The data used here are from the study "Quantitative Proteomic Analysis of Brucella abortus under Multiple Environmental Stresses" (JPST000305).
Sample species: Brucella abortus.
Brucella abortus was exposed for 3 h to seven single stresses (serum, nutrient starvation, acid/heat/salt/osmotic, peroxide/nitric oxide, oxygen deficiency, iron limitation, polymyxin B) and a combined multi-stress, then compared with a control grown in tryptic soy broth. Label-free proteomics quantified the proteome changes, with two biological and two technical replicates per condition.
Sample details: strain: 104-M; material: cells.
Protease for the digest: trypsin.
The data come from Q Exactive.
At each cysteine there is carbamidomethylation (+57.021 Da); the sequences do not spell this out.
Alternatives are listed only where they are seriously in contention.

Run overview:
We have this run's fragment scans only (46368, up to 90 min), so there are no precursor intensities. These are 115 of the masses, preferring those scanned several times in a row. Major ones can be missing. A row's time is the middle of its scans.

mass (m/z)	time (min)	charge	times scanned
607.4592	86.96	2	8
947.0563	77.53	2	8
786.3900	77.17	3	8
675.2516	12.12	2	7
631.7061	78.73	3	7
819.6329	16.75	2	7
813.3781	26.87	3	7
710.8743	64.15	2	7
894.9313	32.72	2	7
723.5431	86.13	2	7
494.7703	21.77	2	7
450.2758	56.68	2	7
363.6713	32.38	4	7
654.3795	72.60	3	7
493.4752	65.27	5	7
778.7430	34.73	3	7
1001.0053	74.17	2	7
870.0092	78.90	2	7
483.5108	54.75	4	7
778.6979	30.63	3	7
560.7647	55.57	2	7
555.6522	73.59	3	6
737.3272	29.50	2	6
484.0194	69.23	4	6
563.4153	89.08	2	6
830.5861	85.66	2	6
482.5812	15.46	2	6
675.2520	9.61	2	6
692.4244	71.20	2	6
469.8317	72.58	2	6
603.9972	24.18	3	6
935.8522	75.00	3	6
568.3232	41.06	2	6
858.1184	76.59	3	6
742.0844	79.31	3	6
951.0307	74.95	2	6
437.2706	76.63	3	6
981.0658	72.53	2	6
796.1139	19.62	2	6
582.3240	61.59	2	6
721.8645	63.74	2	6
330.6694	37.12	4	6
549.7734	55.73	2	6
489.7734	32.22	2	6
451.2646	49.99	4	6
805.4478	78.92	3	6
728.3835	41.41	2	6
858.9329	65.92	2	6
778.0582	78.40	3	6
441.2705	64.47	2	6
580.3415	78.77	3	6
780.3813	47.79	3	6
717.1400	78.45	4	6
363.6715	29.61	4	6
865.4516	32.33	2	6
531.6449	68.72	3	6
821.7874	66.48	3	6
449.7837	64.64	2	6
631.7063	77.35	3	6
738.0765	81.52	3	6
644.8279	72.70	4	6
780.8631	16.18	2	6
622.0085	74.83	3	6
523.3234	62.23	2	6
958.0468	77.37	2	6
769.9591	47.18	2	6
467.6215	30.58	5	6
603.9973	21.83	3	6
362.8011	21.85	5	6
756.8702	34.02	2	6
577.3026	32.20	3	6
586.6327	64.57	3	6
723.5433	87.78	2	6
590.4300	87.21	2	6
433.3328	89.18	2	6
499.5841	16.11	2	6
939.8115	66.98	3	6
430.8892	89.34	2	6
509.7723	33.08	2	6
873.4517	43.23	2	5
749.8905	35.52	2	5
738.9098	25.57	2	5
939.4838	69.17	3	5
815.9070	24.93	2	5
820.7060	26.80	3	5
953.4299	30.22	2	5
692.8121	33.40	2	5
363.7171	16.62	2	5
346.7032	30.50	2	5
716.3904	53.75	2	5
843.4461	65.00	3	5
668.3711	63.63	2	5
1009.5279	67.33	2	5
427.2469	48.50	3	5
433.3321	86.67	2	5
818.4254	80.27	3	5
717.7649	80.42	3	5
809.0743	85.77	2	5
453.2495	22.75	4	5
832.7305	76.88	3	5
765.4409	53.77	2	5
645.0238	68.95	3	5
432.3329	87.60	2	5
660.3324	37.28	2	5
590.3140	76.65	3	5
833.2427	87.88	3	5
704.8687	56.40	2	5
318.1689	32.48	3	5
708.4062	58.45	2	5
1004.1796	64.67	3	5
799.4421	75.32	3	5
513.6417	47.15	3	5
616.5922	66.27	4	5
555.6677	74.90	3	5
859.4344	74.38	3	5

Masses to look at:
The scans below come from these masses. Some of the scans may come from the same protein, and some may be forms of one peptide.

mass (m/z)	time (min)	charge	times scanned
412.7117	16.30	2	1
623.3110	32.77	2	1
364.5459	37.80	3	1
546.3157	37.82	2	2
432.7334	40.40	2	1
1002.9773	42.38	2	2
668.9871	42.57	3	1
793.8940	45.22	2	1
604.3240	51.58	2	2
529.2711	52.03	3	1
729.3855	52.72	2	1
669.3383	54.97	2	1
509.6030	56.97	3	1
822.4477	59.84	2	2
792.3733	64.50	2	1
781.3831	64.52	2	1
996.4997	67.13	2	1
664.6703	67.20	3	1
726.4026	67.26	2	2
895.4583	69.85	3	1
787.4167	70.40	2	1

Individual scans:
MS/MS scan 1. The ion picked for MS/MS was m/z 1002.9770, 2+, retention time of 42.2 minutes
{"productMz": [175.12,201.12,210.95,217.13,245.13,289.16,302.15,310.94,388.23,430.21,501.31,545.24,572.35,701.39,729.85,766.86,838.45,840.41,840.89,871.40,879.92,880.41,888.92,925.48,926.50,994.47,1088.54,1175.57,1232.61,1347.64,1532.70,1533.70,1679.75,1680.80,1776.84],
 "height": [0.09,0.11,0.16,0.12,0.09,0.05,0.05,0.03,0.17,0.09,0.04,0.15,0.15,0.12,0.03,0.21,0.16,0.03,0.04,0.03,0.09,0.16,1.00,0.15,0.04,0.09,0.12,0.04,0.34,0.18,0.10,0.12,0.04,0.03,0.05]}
Matched peaks:
y1 +R 175.12
y2 +N 289.16
y3 +V 388.23
y4 +I 501.31
y5 +A 572.35
y6 +E 701.39
y7 +H 838.45
y8 +S 925.48
y9 +Y 1088.54
y10 +S 1175.57
y11 +G 1232.61
y12 +D 1347.64
y14 +GQ 1532.70
y14(2+) 766.86
y15 +F 1679.75
y16 +P 1776.84
y16(2+) 888.92
y13-17(2+) 729.85
y16-18(2+) 879.92
y16-17(2+) 880.41
a2 201.12
precursor-17(2+) 994.47
int PF-28 217.13
int PF 245.13
int PFG 302.15
int PFGQ 430.21
int PFGQD 545.24
y14 iso1 1533.70
First choice: EVPFGQDGSYSHEAIVNR
Match confidence: firm, 99%
Source protein: Methionine--tRNA ligase (metG, Q57DD3)

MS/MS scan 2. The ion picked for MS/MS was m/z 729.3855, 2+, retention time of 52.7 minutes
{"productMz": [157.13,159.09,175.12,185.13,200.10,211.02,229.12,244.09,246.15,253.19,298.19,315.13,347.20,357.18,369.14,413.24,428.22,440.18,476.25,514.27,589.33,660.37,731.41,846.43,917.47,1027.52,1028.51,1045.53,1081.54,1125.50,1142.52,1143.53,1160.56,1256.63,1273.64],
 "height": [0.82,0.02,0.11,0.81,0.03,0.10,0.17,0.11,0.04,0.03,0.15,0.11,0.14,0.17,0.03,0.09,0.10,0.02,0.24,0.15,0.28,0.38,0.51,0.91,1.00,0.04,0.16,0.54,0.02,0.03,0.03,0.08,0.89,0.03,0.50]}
Matched peaks:
y1 +R 175.12
y3 +TA 347.20
y4 +E 476.25
y5 +L 589.33
y6 +A 660.37
y7 +A 731.41
y8 +D 846.43
y9 +A 917.47
y10 +Q 1045.53
y11 +D 1160.56
y12 +L 1273.64
b2 +AI 185.13
b4 +LD 413.24
y10-18 1027.52
y10-17 1028.51
y10-18(2+) 514.27
y11-17 1143.53
a2 157.13
int QA 200.10
int LD 229.12
int DQ 244.09
int DQA 315.13
int LDQ 357.18
int LDQA 428.22
First choice: AILDQADAALETAR
Match confidence: firm, 99%
Source protein: Methionine--tRNA ligase (metG, Q57DD3)

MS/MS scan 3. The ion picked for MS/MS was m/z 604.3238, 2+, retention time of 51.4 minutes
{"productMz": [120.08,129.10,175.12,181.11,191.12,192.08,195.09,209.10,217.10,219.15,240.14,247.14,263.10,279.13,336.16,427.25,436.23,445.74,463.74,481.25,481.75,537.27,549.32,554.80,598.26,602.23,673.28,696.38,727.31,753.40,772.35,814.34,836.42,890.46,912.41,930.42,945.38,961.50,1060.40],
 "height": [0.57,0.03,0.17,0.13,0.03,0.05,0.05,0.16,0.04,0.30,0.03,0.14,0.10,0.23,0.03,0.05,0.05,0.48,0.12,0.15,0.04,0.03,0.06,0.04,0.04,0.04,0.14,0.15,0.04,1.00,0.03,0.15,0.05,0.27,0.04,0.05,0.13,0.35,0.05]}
Matched peaks:
y1 +R 175.12
y3 +FN 436.23
y4 +L 549.32
y5 +F 696.38
y6 +G 753.40
y7 +H 890.46
y7(2+) 445.74
y8 +A 961.50
y8(2+) 481.25
y9(2+) +F 554.80
b2 +VF 247.14
a2 219.15
int AH-28 181.11
int HG 195.09
int AH 209.10
imm. F 120.08
First choice: VFAHGFLFNR
Match confidence: firm, 99%
Source protein: Methionine--tRNA ligase (metG, Q57DD3)
Probably co-isolated: FDMSEYMER [z=2] - b2 263.10, y4 598.26, y5 727.31, y6 814.34, y7 945.38

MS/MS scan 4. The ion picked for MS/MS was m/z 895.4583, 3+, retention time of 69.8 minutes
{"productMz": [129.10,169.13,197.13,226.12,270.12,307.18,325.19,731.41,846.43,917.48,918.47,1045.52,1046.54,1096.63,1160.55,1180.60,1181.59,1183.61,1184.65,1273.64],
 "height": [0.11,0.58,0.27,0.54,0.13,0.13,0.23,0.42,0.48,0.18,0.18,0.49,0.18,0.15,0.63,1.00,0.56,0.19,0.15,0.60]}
Relative to scan 2, the neutral mass is about 1226.60 Da heavier. The peaks in common include scan 2's y7, y8, y9, y10, y11 and y12.
Matched peaks:
y7 731.41
y8 +D 846.43
y9 +A 917.48
y10 +Q 1045.52
y11 +D 1160.55
y12 +L 1273.64
y23(2+) 1180.60
b2 +VP 197.13
b3 +Q 325.19
b3-18 307.18
a2 169.13
int PQ 226.12
First choice: VPQPGAFSEADKAILDQADAALETAR
Match confidence: good, 90%
Source protein: Methionine--tRNA ligase (metG, Q57DD3)

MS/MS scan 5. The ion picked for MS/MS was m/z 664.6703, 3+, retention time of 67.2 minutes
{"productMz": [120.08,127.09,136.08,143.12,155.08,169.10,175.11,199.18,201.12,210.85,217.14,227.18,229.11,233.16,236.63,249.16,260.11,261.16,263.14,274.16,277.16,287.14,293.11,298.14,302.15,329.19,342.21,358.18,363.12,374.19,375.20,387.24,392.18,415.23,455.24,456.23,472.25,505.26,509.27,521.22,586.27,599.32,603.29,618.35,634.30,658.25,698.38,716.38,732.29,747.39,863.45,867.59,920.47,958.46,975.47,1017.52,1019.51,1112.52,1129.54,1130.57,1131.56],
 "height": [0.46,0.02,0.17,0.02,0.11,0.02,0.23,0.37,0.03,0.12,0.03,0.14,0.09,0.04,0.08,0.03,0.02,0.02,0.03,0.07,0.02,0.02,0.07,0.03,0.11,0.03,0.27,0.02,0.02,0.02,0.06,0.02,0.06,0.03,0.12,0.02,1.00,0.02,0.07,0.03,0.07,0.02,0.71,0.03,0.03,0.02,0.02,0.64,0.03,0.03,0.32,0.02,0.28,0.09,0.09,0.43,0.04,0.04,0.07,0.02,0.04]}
Matched peaks:
y3 +AER 375.20
y4 +P 472.25
y4(2+) 236.63
y5 +M 603.29
y5(2+) 302.15
y6 +I 716.38
y7 +F 863.45
y8 +G 920.47
y9 +P 1017.52
y9(2+) 509.27
y10 +N 1131.56
b2 +LL 227.18
b3 +D 342.21
b5 +LY 618.35
b6 +E 747.39
b8 +NN 975.47
y2-17 287.14
y3-17 358.18
y5-17 586.27
y6-18 698.38
b8-17 958.46
b10-17 1112.52
a2 199.18
int PG-28 127.09
int PG 155.08
int PA 169.10
int FI-28 233.16
int LY-28 249.16
int FI 261.16
int LY 277.16
int YE 293.11
int PAE 298.14
int DLY 392.18
int PGFI 415.23
int LDLY 505.26
imm. F 120.08
imm. Y 136.08
First choice: LLDLYENNPGFIMPAER
Match confidence: firm, 99%
Source protein: Methionine--tRNA ligase (metG, Q57DD3)

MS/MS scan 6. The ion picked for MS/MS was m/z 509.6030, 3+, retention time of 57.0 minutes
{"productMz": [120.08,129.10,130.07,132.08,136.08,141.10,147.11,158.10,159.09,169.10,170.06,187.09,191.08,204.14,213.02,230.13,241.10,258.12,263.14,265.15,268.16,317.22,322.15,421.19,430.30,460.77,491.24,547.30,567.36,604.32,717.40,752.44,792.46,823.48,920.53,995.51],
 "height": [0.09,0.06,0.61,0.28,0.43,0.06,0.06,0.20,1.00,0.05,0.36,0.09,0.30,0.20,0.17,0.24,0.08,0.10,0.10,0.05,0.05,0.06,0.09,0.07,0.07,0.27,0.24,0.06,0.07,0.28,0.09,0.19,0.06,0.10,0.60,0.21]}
Matched peaks:
y1 +K 147.11
y2 +G 204.14
y3 +I 317.22
y4 +I 430.30
y5 +H 567.36
y7 +NA 752.44
y8 +A 823.48
y9 +P 920.53
y9(2+) 460.77
b2 +WA 258.12
b3 +Y 421.19
y1-18 129.10
a2 230.13
int PA-28 141.10
int PA 169.10
int PANAH 491.24
int PANAHI 604.32
imm. Y 136.08
imm. W 159.09
First choice: WAYWPANAHIIGK
Match confidence: firm, 99%
Source protein: Methionine--tRNA ligase (metG, Q57DD3)

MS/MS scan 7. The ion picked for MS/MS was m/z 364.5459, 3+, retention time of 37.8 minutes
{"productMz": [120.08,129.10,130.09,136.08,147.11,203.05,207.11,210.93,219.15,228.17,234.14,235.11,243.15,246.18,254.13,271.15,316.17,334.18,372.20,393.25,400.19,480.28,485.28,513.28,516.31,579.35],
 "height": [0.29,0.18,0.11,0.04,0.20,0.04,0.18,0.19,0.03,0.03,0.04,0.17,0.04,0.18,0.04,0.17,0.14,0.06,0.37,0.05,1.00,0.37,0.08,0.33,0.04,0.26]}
Matched peaks:
y1 +K 147.11
y2 +V 246.18
y3 +F 393.25
y4 +S 480.28
y5 +V 579.35
b2 +RN 271.15
b3 +E 400.19
b4 +I 513.28
y1-18 129.10
y1-17 130.09
y2-18 228.17
b2-17 254.13
a3 372.20
a4 485.28
int SF-28 207.11
int SF 235.11
int VSF-18 316.17
int VSF 334.18
imm. F 120.08
First choice: RNEIVSFVK
Match confidence: firm, 99%
Source protein: Methionine--tRNA ligase (metG, Q57DD3)

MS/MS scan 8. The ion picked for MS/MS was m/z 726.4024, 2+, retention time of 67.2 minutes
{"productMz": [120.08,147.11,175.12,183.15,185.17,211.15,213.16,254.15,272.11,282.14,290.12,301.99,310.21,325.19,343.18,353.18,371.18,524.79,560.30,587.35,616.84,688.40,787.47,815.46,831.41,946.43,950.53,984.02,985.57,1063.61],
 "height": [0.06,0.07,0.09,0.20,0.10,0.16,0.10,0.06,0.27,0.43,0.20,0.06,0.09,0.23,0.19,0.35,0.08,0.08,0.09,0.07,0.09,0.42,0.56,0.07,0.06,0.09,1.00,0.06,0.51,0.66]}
Matched peaks:
y1 +R 175.12
y5 587.35
y6 +T 688.40
y7 +V 787.47
y8 +Y 950.53
y9 +L 1063.61
b3 +MGT 290.12
b3-18 272.11
b4-18 371.18
int VL-28 185.17
int VL 213.16
First choice: MGTVLYVTAEVLR
Match confidence: firm, 99%
Source protein: Methionine--tRNA ligase (metG, Q57DD3)

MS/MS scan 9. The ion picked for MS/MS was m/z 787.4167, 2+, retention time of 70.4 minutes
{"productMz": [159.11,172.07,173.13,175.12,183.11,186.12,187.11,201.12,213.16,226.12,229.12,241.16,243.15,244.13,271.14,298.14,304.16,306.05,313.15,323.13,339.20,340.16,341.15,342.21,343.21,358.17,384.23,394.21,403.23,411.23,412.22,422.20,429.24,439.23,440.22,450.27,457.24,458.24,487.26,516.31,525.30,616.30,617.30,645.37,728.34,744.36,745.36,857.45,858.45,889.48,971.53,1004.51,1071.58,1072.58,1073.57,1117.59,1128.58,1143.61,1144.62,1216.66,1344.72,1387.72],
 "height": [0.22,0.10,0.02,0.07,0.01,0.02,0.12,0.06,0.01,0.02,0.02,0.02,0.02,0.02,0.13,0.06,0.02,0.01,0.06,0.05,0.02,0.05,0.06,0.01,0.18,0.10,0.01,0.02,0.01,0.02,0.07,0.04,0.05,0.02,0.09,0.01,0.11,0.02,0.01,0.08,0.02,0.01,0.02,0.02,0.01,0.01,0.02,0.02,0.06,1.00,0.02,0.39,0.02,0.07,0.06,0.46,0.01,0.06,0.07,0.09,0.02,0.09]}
Matched peaks:
y1 +R 175.12
y2 +E 304.16
y3 +V 403.23
y4 +L 516.31
y5 +E 645.37
y7 +PF 889.48
y8 +D 1004.51
y9 +I 1117.59
y10 +V 1216.66
y12 +GN 1387.72
b2 +SV 187.11
b3 +G 244.13
b4 +N 358.17
b5 +V 457.24
b3-18 226.12
b4-18 340.16
b4-17 341.15
b5-18 439.23
b5-17 440.22
a2 159.11
a5 429.24
int GN 172.07
int ID-28 201.12
int VI 213.16
int ID 229.12
int VGN 271.14
int GNVI 384.23
int PFEL 487.26
First choice: SVGNVIDPFELVER
Match confidence: firm, 99%
Source protein: Methionine--tRNA ligase (metG, Q57DD3)

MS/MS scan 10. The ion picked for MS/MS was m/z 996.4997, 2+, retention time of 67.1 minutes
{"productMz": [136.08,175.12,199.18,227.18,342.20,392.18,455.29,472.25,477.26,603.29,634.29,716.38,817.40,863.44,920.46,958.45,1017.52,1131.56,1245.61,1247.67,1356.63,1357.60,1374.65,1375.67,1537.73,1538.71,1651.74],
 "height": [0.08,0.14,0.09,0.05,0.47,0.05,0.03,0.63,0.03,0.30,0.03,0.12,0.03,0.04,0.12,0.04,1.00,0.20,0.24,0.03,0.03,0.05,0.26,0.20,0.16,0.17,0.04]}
Same neutral mass as scan 5, in a different charge state and at about the same time. Shared peaks include that scan's b3, y4, y5, y6, y7, y8, y9 and y10.
Matched peaks:
y1 +R 175.12
y4 +PAE 472.25
y5 +M 603.29
y6 +I 716.38
y7 +F 863.44
y8 +G 920.46
y9 +P 1017.52
y10 +N 1131.56
y11 +N 1245.61
y12 +E 1374.65
y13 +Y 1537.73
b2 +LL 227.18
b3 +D 342.20
b4 +L 455.29
y12-18 1356.63
y14-17(2+) 817.40
b8-17 958.45
a2 199.18
int DLY 392.18
imm. Y 136.08
First choice: LLDLYENNPGFIMPAER
Match confidence: firm, 99%
Source protein: Methionine--tRNA ligase (metG, Q57DD3)

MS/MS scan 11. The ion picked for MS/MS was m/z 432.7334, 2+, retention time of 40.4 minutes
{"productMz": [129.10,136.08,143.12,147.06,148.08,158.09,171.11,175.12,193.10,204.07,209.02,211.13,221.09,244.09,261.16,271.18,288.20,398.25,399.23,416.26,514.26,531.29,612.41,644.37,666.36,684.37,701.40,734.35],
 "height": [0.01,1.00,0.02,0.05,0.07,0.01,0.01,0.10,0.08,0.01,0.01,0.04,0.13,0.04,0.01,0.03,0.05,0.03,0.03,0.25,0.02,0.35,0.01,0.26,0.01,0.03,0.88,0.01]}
Matched peaks:
y1 +R 175.12
y2 +L 288.20
y3 +Q 416.26
y4 +D 531.29
y5 +L 644.37
y6 +G 701.40
b2 +YG 221.09
y1-17 158.09
y2-17 271.18
y3-18 398.25
y3-17 399.23
y4-17 514.26
y6-17 684.37
a2 193.10
int GL-28 143.12
int GL 171.11
int DQ 244.09
imm. Y 136.08
First choice: YGLDQLR
Match confidence: firm, 99%
Source protein: Methionine--tRNA ligase (metG, Q57DD3)

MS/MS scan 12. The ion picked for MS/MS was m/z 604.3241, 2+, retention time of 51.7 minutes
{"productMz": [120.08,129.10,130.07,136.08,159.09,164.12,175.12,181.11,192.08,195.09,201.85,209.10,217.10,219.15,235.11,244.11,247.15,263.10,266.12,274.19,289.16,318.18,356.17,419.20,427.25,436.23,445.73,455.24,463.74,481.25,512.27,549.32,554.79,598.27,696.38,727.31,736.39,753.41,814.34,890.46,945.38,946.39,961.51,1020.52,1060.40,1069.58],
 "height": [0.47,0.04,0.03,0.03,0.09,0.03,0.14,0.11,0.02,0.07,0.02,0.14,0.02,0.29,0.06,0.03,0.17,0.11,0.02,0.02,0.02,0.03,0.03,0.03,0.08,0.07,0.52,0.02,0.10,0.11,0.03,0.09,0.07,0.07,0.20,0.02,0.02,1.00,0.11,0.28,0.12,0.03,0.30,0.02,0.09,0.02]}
The same precursor as scan 3 and at about the same time. Shared peaks include that scan's y4, y5, y6, y7, y7(2+), y8, y8(2+) and y9(2+).
Matched peaks:
y1 +R 175.12
y2 +N 289.16
y3 +F 436.23
y4 +L 549.32
y5 +F 696.38
y6 +G 753.41
y7 +H 890.46
y7(2+) 445.73
y8 +A 961.51
y8(2+) 481.25
y9(2+) +F 554.79
b2 +VF 247.15
b3 +A 318.18
b4 +H 455.24
b5 +G 512.27
y3-17 419.20
y6-17 736.39
a2 219.15
a4 427.25
int AH-28 181.11
int HG 195.09
int AH 209.10
int AHG 266.12
imm. F 120.08
First choice: VFAHGFLFNR
Match confidence: firm, 99%
Source protein: Methionine--tRNA ligase (metG, Q57DD3)
Probably co-isolated: FDMSEYMER [z=2] - b2 263.10, y4 598.27, y5 727.31, y6 814.34, y7 945.38, y8 1060.40

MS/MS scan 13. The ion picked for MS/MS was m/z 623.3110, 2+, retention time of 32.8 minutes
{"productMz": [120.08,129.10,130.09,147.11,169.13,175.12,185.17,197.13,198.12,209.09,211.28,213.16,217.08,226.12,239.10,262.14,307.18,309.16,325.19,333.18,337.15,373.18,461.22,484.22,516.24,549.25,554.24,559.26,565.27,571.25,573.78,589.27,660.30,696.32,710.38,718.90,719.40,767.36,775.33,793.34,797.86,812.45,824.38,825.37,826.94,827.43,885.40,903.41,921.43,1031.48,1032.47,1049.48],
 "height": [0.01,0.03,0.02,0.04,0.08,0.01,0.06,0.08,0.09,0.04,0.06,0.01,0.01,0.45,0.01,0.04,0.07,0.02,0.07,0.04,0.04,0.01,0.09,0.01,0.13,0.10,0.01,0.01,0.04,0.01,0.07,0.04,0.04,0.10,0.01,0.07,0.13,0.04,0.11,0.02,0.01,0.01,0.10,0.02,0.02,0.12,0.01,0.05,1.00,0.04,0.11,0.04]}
Relative to scan 4, this peptide measures about 1438.75 Da lighter. The peaks in common include that scan's b2 and b3. Moved by the same mass, divided by the ion's charge: that scan's y23(2+) to 461.22 (y9(2+) here).
Matched peaks:
y1 +K 147.11
y2 +D 262.14
y3 +A 333.18
y5 +SE 549.25
y6 +F 696.32
y7 +A 767.36
y8 +G 824.38
y9 +P 921.43
y9(2+) 461.22
y10 +Q 1049.48
y11(2+) +P 573.78
b2 +VP 197.13
b3 +Q 325.19
y1-18 129.10
y1-17 130.09
y10-18 1031.48
y10-17 1032.47
y10-18(2+) 516.24
y11-17(2+) 565.27
b3-18 307.18
a2 169.13
int PQ-28 198.12
int SE 217.08
int PQ 226.12
int PGAFSE 589.27
imm. F 120.08
First choice: VPQPGAFSEADK
Match confidence: firm, 99%
Source protein: Methionine--tRNA ligase (metG, Q57DD3)

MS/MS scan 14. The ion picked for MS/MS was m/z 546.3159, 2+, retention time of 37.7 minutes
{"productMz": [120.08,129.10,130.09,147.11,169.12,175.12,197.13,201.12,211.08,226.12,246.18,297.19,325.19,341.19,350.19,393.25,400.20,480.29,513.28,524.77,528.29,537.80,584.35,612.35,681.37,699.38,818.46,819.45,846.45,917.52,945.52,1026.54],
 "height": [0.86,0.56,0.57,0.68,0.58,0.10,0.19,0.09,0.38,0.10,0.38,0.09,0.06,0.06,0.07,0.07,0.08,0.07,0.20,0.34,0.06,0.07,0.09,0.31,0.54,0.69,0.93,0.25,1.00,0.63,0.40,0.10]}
Same neutral mass as scan 7, in a different charge state and at about the same time. Shared peaks include scan 7's b3, b4, y1, y2, y3 and y4.
Matched peaks:
y1 +K 147.11
y2 +V 246.18
y3 +F 393.25
y4 +S 480.29
b3 +RNE 400.20
b4 +I 513.28
b5 +V 612.35
b6 +S 699.38
b6(2+) 350.19
b7 +F 846.45
b8 +V 945.52
y1-18 129.10
y1-17 130.09
b6-18 681.37
b6-18(2+) 341.19
a5 584.35
a7 818.46
a8 917.52
precursor-17(2+) 537.80
imm. F 120.08
First choice: RNEIVSFVK
Match confidence: firm, 99%
Source protein: Methionine--tRNA ligase (metG, Q57DD3)

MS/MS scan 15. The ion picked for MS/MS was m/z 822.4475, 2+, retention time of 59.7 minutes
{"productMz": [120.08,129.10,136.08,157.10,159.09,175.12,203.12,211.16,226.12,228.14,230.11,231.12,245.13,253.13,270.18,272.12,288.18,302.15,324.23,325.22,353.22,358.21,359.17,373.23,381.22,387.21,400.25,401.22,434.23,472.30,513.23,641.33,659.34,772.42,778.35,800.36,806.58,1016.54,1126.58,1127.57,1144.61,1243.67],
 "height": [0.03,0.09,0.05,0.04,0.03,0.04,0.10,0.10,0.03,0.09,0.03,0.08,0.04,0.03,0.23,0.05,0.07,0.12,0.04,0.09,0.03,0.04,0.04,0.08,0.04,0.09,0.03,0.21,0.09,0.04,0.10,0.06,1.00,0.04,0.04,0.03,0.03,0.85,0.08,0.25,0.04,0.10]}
Matched peaks:
y4 434.23
y6 +PQ 659.34
y7 +I 772.42
y9 +PF 1016.54
y10 +Q 1144.61
y11 +V 1243.67
b2 +VG 157.10
b3 +I 270.18
b4 +M 401.22
y6-18 641.33
y10-17 1127.57
a2 129.10
a4 373.23
int MV-28 203.12
int QP 226.12
int VQ 228.14
int MV 231.12
int PF 245.13
int GIM 302.15
int PFI 358.21
int MVQ 359.17
int PQSAE 513.23
imm. F 120.08
First choice: VGIMVQPFIPQSAEK
Match confidence: firm, 99%
Source protein: Methionine--tRNA ligase (metG, Q57DD3)

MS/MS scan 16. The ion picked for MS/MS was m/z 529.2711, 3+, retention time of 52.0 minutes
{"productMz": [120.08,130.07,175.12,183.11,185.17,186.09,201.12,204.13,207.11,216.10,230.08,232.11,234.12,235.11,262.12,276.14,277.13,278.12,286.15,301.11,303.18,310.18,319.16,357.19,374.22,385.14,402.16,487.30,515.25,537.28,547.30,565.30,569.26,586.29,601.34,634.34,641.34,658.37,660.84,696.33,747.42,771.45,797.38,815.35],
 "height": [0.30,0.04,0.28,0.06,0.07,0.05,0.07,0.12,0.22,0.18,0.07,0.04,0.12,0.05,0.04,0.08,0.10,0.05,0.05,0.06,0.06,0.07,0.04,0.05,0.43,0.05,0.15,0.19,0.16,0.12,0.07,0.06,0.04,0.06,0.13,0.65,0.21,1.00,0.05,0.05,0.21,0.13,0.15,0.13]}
Matched peaks:
y1 +R 175.12
y2 +Q 303.18
y3 +A 374.22
y4 +L 487.30
y5 +N 601.34
y6 +G 658.37
y7 +L 771.45
b2 +TN 216.10
b4 +AD 402.16
b5 +L 515.25
b6 +A 586.29
b8 +ND 815.35
y2-17 286.15
y3-17 357.19
y6-17 641.34
b4-17 385.14
b6-17 569.26
int NA 186.09
int ND 230.08
int NAD 301.11
First choice: TNADLANDLGNLAQR
Match confidence: firm, 99%
Source protein: Methionine--tRNA ligase (metG, Q57DD3)

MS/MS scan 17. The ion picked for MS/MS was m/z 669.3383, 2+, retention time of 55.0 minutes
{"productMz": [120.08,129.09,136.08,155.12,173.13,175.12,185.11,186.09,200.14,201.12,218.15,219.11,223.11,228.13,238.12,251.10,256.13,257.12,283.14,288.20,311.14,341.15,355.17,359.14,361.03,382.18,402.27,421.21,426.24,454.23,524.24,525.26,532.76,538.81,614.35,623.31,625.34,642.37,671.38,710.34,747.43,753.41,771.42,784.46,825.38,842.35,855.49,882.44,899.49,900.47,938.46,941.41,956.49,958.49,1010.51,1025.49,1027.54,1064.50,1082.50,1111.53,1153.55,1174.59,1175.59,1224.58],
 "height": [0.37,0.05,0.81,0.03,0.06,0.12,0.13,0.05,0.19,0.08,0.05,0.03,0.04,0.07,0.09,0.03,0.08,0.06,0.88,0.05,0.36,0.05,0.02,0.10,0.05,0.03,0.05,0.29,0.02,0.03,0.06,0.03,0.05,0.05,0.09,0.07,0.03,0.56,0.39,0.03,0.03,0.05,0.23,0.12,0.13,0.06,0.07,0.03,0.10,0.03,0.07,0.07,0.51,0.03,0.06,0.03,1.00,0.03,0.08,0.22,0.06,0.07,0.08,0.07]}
Matched peaks:
y1 +R 175.12
y2 +L 288.20
y5 +PWA 642.37
y6 +E 771.42
y8 +GQ 956.49
y9 +A 1027.54
b2 +YF 311.14
b3 +A 382.18
y5-17 625.34
y6-18 753.41
y7-17 882.44
y9-17 1010.51
a2 283.14
int GQ 186.09
int FA 219.11
int AGQ 257.12
int PWA 355.17
imm. F 120.08
imm. Y 136.08
First choice: YFAGQEPWALR
Match confidence: firm, 99%
Source protein: Methionine--tRNA ligase (metG, Q57DD3)
Probably co-isolated: DLSAHVSDLSGAALGPDALAK [z=3] - y2 218.15, y4 402.27, b5 524.24, y6 614.35, b6 623.31, y7 671.38, y8 784.46, b8 825.38, y9 855.49, b9 938.46, b10 1025.49, b12 1153.55, b13 1224.58

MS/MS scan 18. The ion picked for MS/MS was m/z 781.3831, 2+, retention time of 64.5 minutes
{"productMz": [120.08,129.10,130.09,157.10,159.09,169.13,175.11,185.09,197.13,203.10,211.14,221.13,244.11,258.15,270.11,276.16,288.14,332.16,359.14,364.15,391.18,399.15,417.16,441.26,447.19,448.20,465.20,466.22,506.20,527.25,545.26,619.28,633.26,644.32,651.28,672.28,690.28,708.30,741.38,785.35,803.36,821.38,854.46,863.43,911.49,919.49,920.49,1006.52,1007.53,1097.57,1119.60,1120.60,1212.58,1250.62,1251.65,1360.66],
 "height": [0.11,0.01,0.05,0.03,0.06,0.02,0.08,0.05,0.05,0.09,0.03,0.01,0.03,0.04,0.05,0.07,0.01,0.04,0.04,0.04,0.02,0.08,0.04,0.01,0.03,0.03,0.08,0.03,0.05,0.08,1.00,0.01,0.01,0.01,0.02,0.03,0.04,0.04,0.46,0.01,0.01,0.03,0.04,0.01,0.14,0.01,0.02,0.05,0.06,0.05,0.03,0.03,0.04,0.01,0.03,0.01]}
Matched peaks:
y2 +EK 276.16
y3 +D 391.18
y4 +G 448.20
y5 +P 545.26
y6 +V 644.32
y7 +P 741.38
y8 +I 854.46
y9 +G 911.49
y10 +W 1097.57
y11 +D 1212.58
b2 +TT 203.10
b4 +FD 465.20
b5 +W 651.28
b6 +G 708.30
b7 +I 821.38
y1-18 129.10
y1-17 130.09
y2-18 258.15
y5-18 527.25
b2-18 185.09
b3-18 332.16
b4-18 447.19
b5-18 633.26
b6-18 690.28
b7-18 803.36
a2 175.11
int PV-28 169.13
int PV 197.13
int WG 244.11
int PGD 270.11
int DWG 359.14
int TFD 364.15
int PGDE 399.15
int FDWG 506.20
imm. F 120.08
imm. W 159.09
First choice: TTFDWGIPVPGDEK
Match confidence: firm, 99%
Source protein: Methionine--tRNA ligase (metG, Q57DD3)
Probably co-isolated: LPVMISGTITDLSGR [z=2] - b2 211.14, b4 441.26, y9 919.49, y10 1006.52, y11 1119.60

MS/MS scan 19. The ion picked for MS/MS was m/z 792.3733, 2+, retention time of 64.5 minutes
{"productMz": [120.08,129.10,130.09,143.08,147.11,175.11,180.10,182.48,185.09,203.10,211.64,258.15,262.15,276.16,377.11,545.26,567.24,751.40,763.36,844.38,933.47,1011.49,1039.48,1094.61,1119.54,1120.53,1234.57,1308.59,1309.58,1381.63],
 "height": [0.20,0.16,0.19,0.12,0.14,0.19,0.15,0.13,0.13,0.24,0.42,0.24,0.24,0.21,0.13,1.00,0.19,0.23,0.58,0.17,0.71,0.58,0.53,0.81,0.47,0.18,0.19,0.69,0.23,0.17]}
Compared with scan 18, the neutral mass is about 21.98 Da heavier. The peaks in common include that scan's b2 and y2. Shifted by that mass: that scan's y5 to 567.24, y7 to 763.36, y9 to 933.47, y10 to 1119.54, y11 to 1234.57.
Matched peaks:
y1 +K 147.11
y2 +E 276.16
y5 +PGD[Cation:Na] 567.24
y7 +PV 763.36
y9 +GI 933.47
y10 +W 1119.54
y11 +D 1234.57
y12 +F 1381.63
b2 +TT 203.10
b12 1308.59
y1-18 129.10
y1-17 130.09
y2-18 258.15
b2-18 185.09
a2 175.11
imm. F 120.08
First choice: TTFDWGIPVPGDEK + a sodium ion in place of a proton (+21.982 Da) (site open)
Match confidence: good, 90%
Source protein: Methionine--tRNA ligase (metG, Q57DD3)

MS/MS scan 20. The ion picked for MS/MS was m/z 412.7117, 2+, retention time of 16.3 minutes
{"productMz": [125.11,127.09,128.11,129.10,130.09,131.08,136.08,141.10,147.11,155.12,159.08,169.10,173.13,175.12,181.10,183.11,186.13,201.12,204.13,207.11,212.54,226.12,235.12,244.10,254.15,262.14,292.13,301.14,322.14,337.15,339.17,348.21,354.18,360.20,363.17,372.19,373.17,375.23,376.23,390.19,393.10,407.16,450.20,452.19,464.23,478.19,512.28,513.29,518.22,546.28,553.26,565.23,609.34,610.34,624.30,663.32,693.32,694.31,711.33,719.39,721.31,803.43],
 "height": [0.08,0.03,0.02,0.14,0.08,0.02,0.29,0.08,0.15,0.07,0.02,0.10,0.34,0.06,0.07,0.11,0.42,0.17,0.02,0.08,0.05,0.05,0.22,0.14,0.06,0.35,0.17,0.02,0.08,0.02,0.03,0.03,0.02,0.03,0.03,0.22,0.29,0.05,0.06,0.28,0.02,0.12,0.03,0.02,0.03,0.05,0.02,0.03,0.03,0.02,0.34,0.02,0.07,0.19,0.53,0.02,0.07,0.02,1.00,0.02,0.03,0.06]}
Matched peaks:
y1 +K 147.11
y2 +D 262.14
y4 +YQ 553.26
y5 +A 624.30
y6 +S 711.33
b2 +LS 201.12
y1-18 129.10
y1-17 130.09
y3-18 372.19
y3-17 373.17
y6-18 693.32
y6-17 694.31
b2-18 183.11
b3-18 254.15
a2 173.13
int SA-28 131.08
int SA 159.08
int YQ 292.13
int SAY 322.14
int AYQ 363.17
int YQD 407.16
int SAYQ 450.20
imm. Y 136.08
First choice: LSAYQDK
Match confidence: firm, 99%
Source protein: Methionine--tRNA ligase (metG, Q57DD3)

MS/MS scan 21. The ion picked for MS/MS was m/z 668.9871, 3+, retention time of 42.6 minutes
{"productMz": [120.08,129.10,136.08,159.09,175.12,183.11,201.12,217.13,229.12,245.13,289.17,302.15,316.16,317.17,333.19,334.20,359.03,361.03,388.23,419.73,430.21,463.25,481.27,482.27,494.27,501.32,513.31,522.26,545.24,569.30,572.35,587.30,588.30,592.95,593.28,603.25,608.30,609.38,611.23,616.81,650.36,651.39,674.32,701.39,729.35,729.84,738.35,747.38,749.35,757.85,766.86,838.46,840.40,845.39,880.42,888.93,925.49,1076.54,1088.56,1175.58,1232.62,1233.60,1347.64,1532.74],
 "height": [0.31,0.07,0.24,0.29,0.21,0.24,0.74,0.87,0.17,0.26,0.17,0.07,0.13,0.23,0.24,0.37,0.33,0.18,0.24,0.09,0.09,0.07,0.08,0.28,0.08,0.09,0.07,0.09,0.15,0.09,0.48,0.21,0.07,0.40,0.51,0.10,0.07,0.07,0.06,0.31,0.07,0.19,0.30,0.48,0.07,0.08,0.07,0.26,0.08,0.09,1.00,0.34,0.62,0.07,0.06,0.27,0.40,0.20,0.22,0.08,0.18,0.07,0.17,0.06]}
The same neutral mass as scan 1, at another charge and at about the same time. Shared peaks include scan 1's y7, y8, y9, y10, y11, y12, y14(2+) and y16(2+).
Matched peaks:
y1 +R 175.12
y2 +N 289.17
y3 +V 388.23
y4 +I 501.32
y5 +A 572.35
y6 +E 701.39
y7 +H 838.46
y7(2+) 419.73
y8 +S 925.49
y8(2+) 463.25
y9 +Y 1088.56
y10 +S 1175.58
y10(2+) 588.30
y11 +G 1232.62
y11(2+) 616.81
y12 +D 1347.64
y12(2+) 674.32
y13(2+) +Q 738.35
y14 +G 1532.74
y14(2+) 766.86
y15(2+) +F 840.40
y16(2+) +P 888.93
b2 +EV 229.12
y11-17(2+) 608.30
y13-18(2+) 729.35
y13-17(2+) 729.84
y14-18(2+) 757.85
y16-17(2+) 880.42
a2 201.12
int PF-28 217.13
int PF 245.13
int PFG 302.15
int PFGQ 430.21
int PFGQD 545.24
imm. F 120.08
imm. Y 136.08
First choice: EVPFGQDGSYSHEAIVNR
Match confidence: firm, 99%
Source protein: Methionine--tRNA ligase (metG, Q57DD3)

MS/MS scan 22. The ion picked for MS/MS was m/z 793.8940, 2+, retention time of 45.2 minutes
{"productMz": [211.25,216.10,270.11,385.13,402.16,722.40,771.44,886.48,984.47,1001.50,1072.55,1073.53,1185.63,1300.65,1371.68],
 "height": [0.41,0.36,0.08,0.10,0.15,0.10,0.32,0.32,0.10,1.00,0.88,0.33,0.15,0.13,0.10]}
Against scan 16, the neutral mass is about 0.98 Da heavier. The peaks in common include that scan's b2, b4 and y7.
Matched peaks:
y7 771.44
y8 +D 886.48
y9 +N[Deamidated] 1001.50
y10 +A 1072.55
y11 +L 1185.63
y12 +D 1300.65
y13 +A 1371.68
b2 +TN 216.10
b4 +AD 402.16
y9-17 984.47
b3-17 270.11
b4-17 385.13
First choice: TNADLAN[Deamidated]DLGNLAQR
Match confidence: firm, 98%
Source protein: Methionine--tRNA ligase (metG, Q57DD3)

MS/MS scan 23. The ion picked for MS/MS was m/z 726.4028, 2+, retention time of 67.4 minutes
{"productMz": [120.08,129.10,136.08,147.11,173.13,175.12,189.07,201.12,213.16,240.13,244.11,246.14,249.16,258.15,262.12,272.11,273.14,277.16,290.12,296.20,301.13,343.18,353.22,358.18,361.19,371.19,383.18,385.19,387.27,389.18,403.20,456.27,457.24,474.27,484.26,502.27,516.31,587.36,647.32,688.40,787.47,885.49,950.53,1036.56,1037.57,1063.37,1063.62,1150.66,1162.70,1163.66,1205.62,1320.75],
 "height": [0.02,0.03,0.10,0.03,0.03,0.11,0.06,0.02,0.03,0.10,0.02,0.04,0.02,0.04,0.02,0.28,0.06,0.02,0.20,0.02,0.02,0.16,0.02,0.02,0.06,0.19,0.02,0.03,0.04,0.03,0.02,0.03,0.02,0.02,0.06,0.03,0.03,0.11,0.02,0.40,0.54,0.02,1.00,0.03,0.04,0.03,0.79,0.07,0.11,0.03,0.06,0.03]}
Same precursor as scan 8 and at about the same time. Shared peaks include that scan's b3, y1, y5, y6, y7, y8 and y9.
Matched peaks:
y1 +R 175.12
y3 +VL 387.27
y4 +E 516.31
y5 +A 587.36
y6 +T 688.40
y7 +V 787.47
y8 +Y 950.53
y9 +L 1063.62
y10 +V 1162.70
y12 +GT 1320.75
b2 +MG 189.07
b3 +T 290.12
b4 +V 389.18
b5 +L 502.27
b3-18 272.11
b5-18 484.26
b6-18 647.32
a3 262.12
a4 361.19
a5 474.27
int TV-28 173.13
int TV 201.12
int VL 213.16
int GTV-18 240.13
int LY-28 249.16
int GTV 258.15
int LY 277.16
imm. Y 136.08
First choice: MGTVLYVTAEVLR
Match confidence: firm, 99%
Source protein: Methionine--tRNA ligase (metG, Q57DD3)

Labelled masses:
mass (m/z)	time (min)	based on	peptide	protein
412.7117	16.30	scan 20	LSAYQDK	metG
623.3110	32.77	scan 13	VPQPGAFSEADK	metG
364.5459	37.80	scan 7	RNEIVSFVK	metG
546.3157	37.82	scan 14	RNEIVSFVK	metG
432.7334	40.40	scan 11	YGLDQLR	metG
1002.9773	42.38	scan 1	EVPFGQDGSYSHEAIVNR	metG
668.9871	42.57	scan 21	EVPFGQDGSYSHEAIVNR	metG
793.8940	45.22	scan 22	TNADLAN[Deamidated]DLGNLAQR	metG
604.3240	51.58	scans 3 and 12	VFAHGFLFNR	metG
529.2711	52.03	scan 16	TNADLANDLGNLAQR	metG
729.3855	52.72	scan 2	AILDQADAALETAR	metG
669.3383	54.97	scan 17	YFAGQEPWALR	metG
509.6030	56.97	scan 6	WAYWPANAHIIGK	metG
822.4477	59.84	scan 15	VGIMVQPFIPQSAEK	metG
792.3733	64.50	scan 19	TTFDWGIPVPGDEK + a sodium ion in place of a proton (+21.982 Da) (site open)	metG
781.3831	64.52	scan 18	TTFDWGIPVPGDEK	metG
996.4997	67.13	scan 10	LLDLYENNPGFIMPAER	metG
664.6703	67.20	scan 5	LLDLYENNPGFIMPAER	metG
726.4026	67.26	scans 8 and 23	MGTVLYVTAEVLR	metG
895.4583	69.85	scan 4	VPQPGAFSEADKAILDQADAALETAR	metG
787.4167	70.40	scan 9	SVGNVIDPFELVER	metG

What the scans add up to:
- Scans 1, 2, 3, 4, 5, 6, 7, 8, 9, 10, 11, 12, 13, 14, 15, 16, 17, 18, 19, 20, 21, 22 and 23: 16 peptides of Methionine--tRNA ligase (metG, Q57DD3). These scans cover residues 168-200, 211-224, 251-263, 288-297, 304-324, 330-362, 375-400, 425-435, 442-454 and 456-470 of its 515 residues.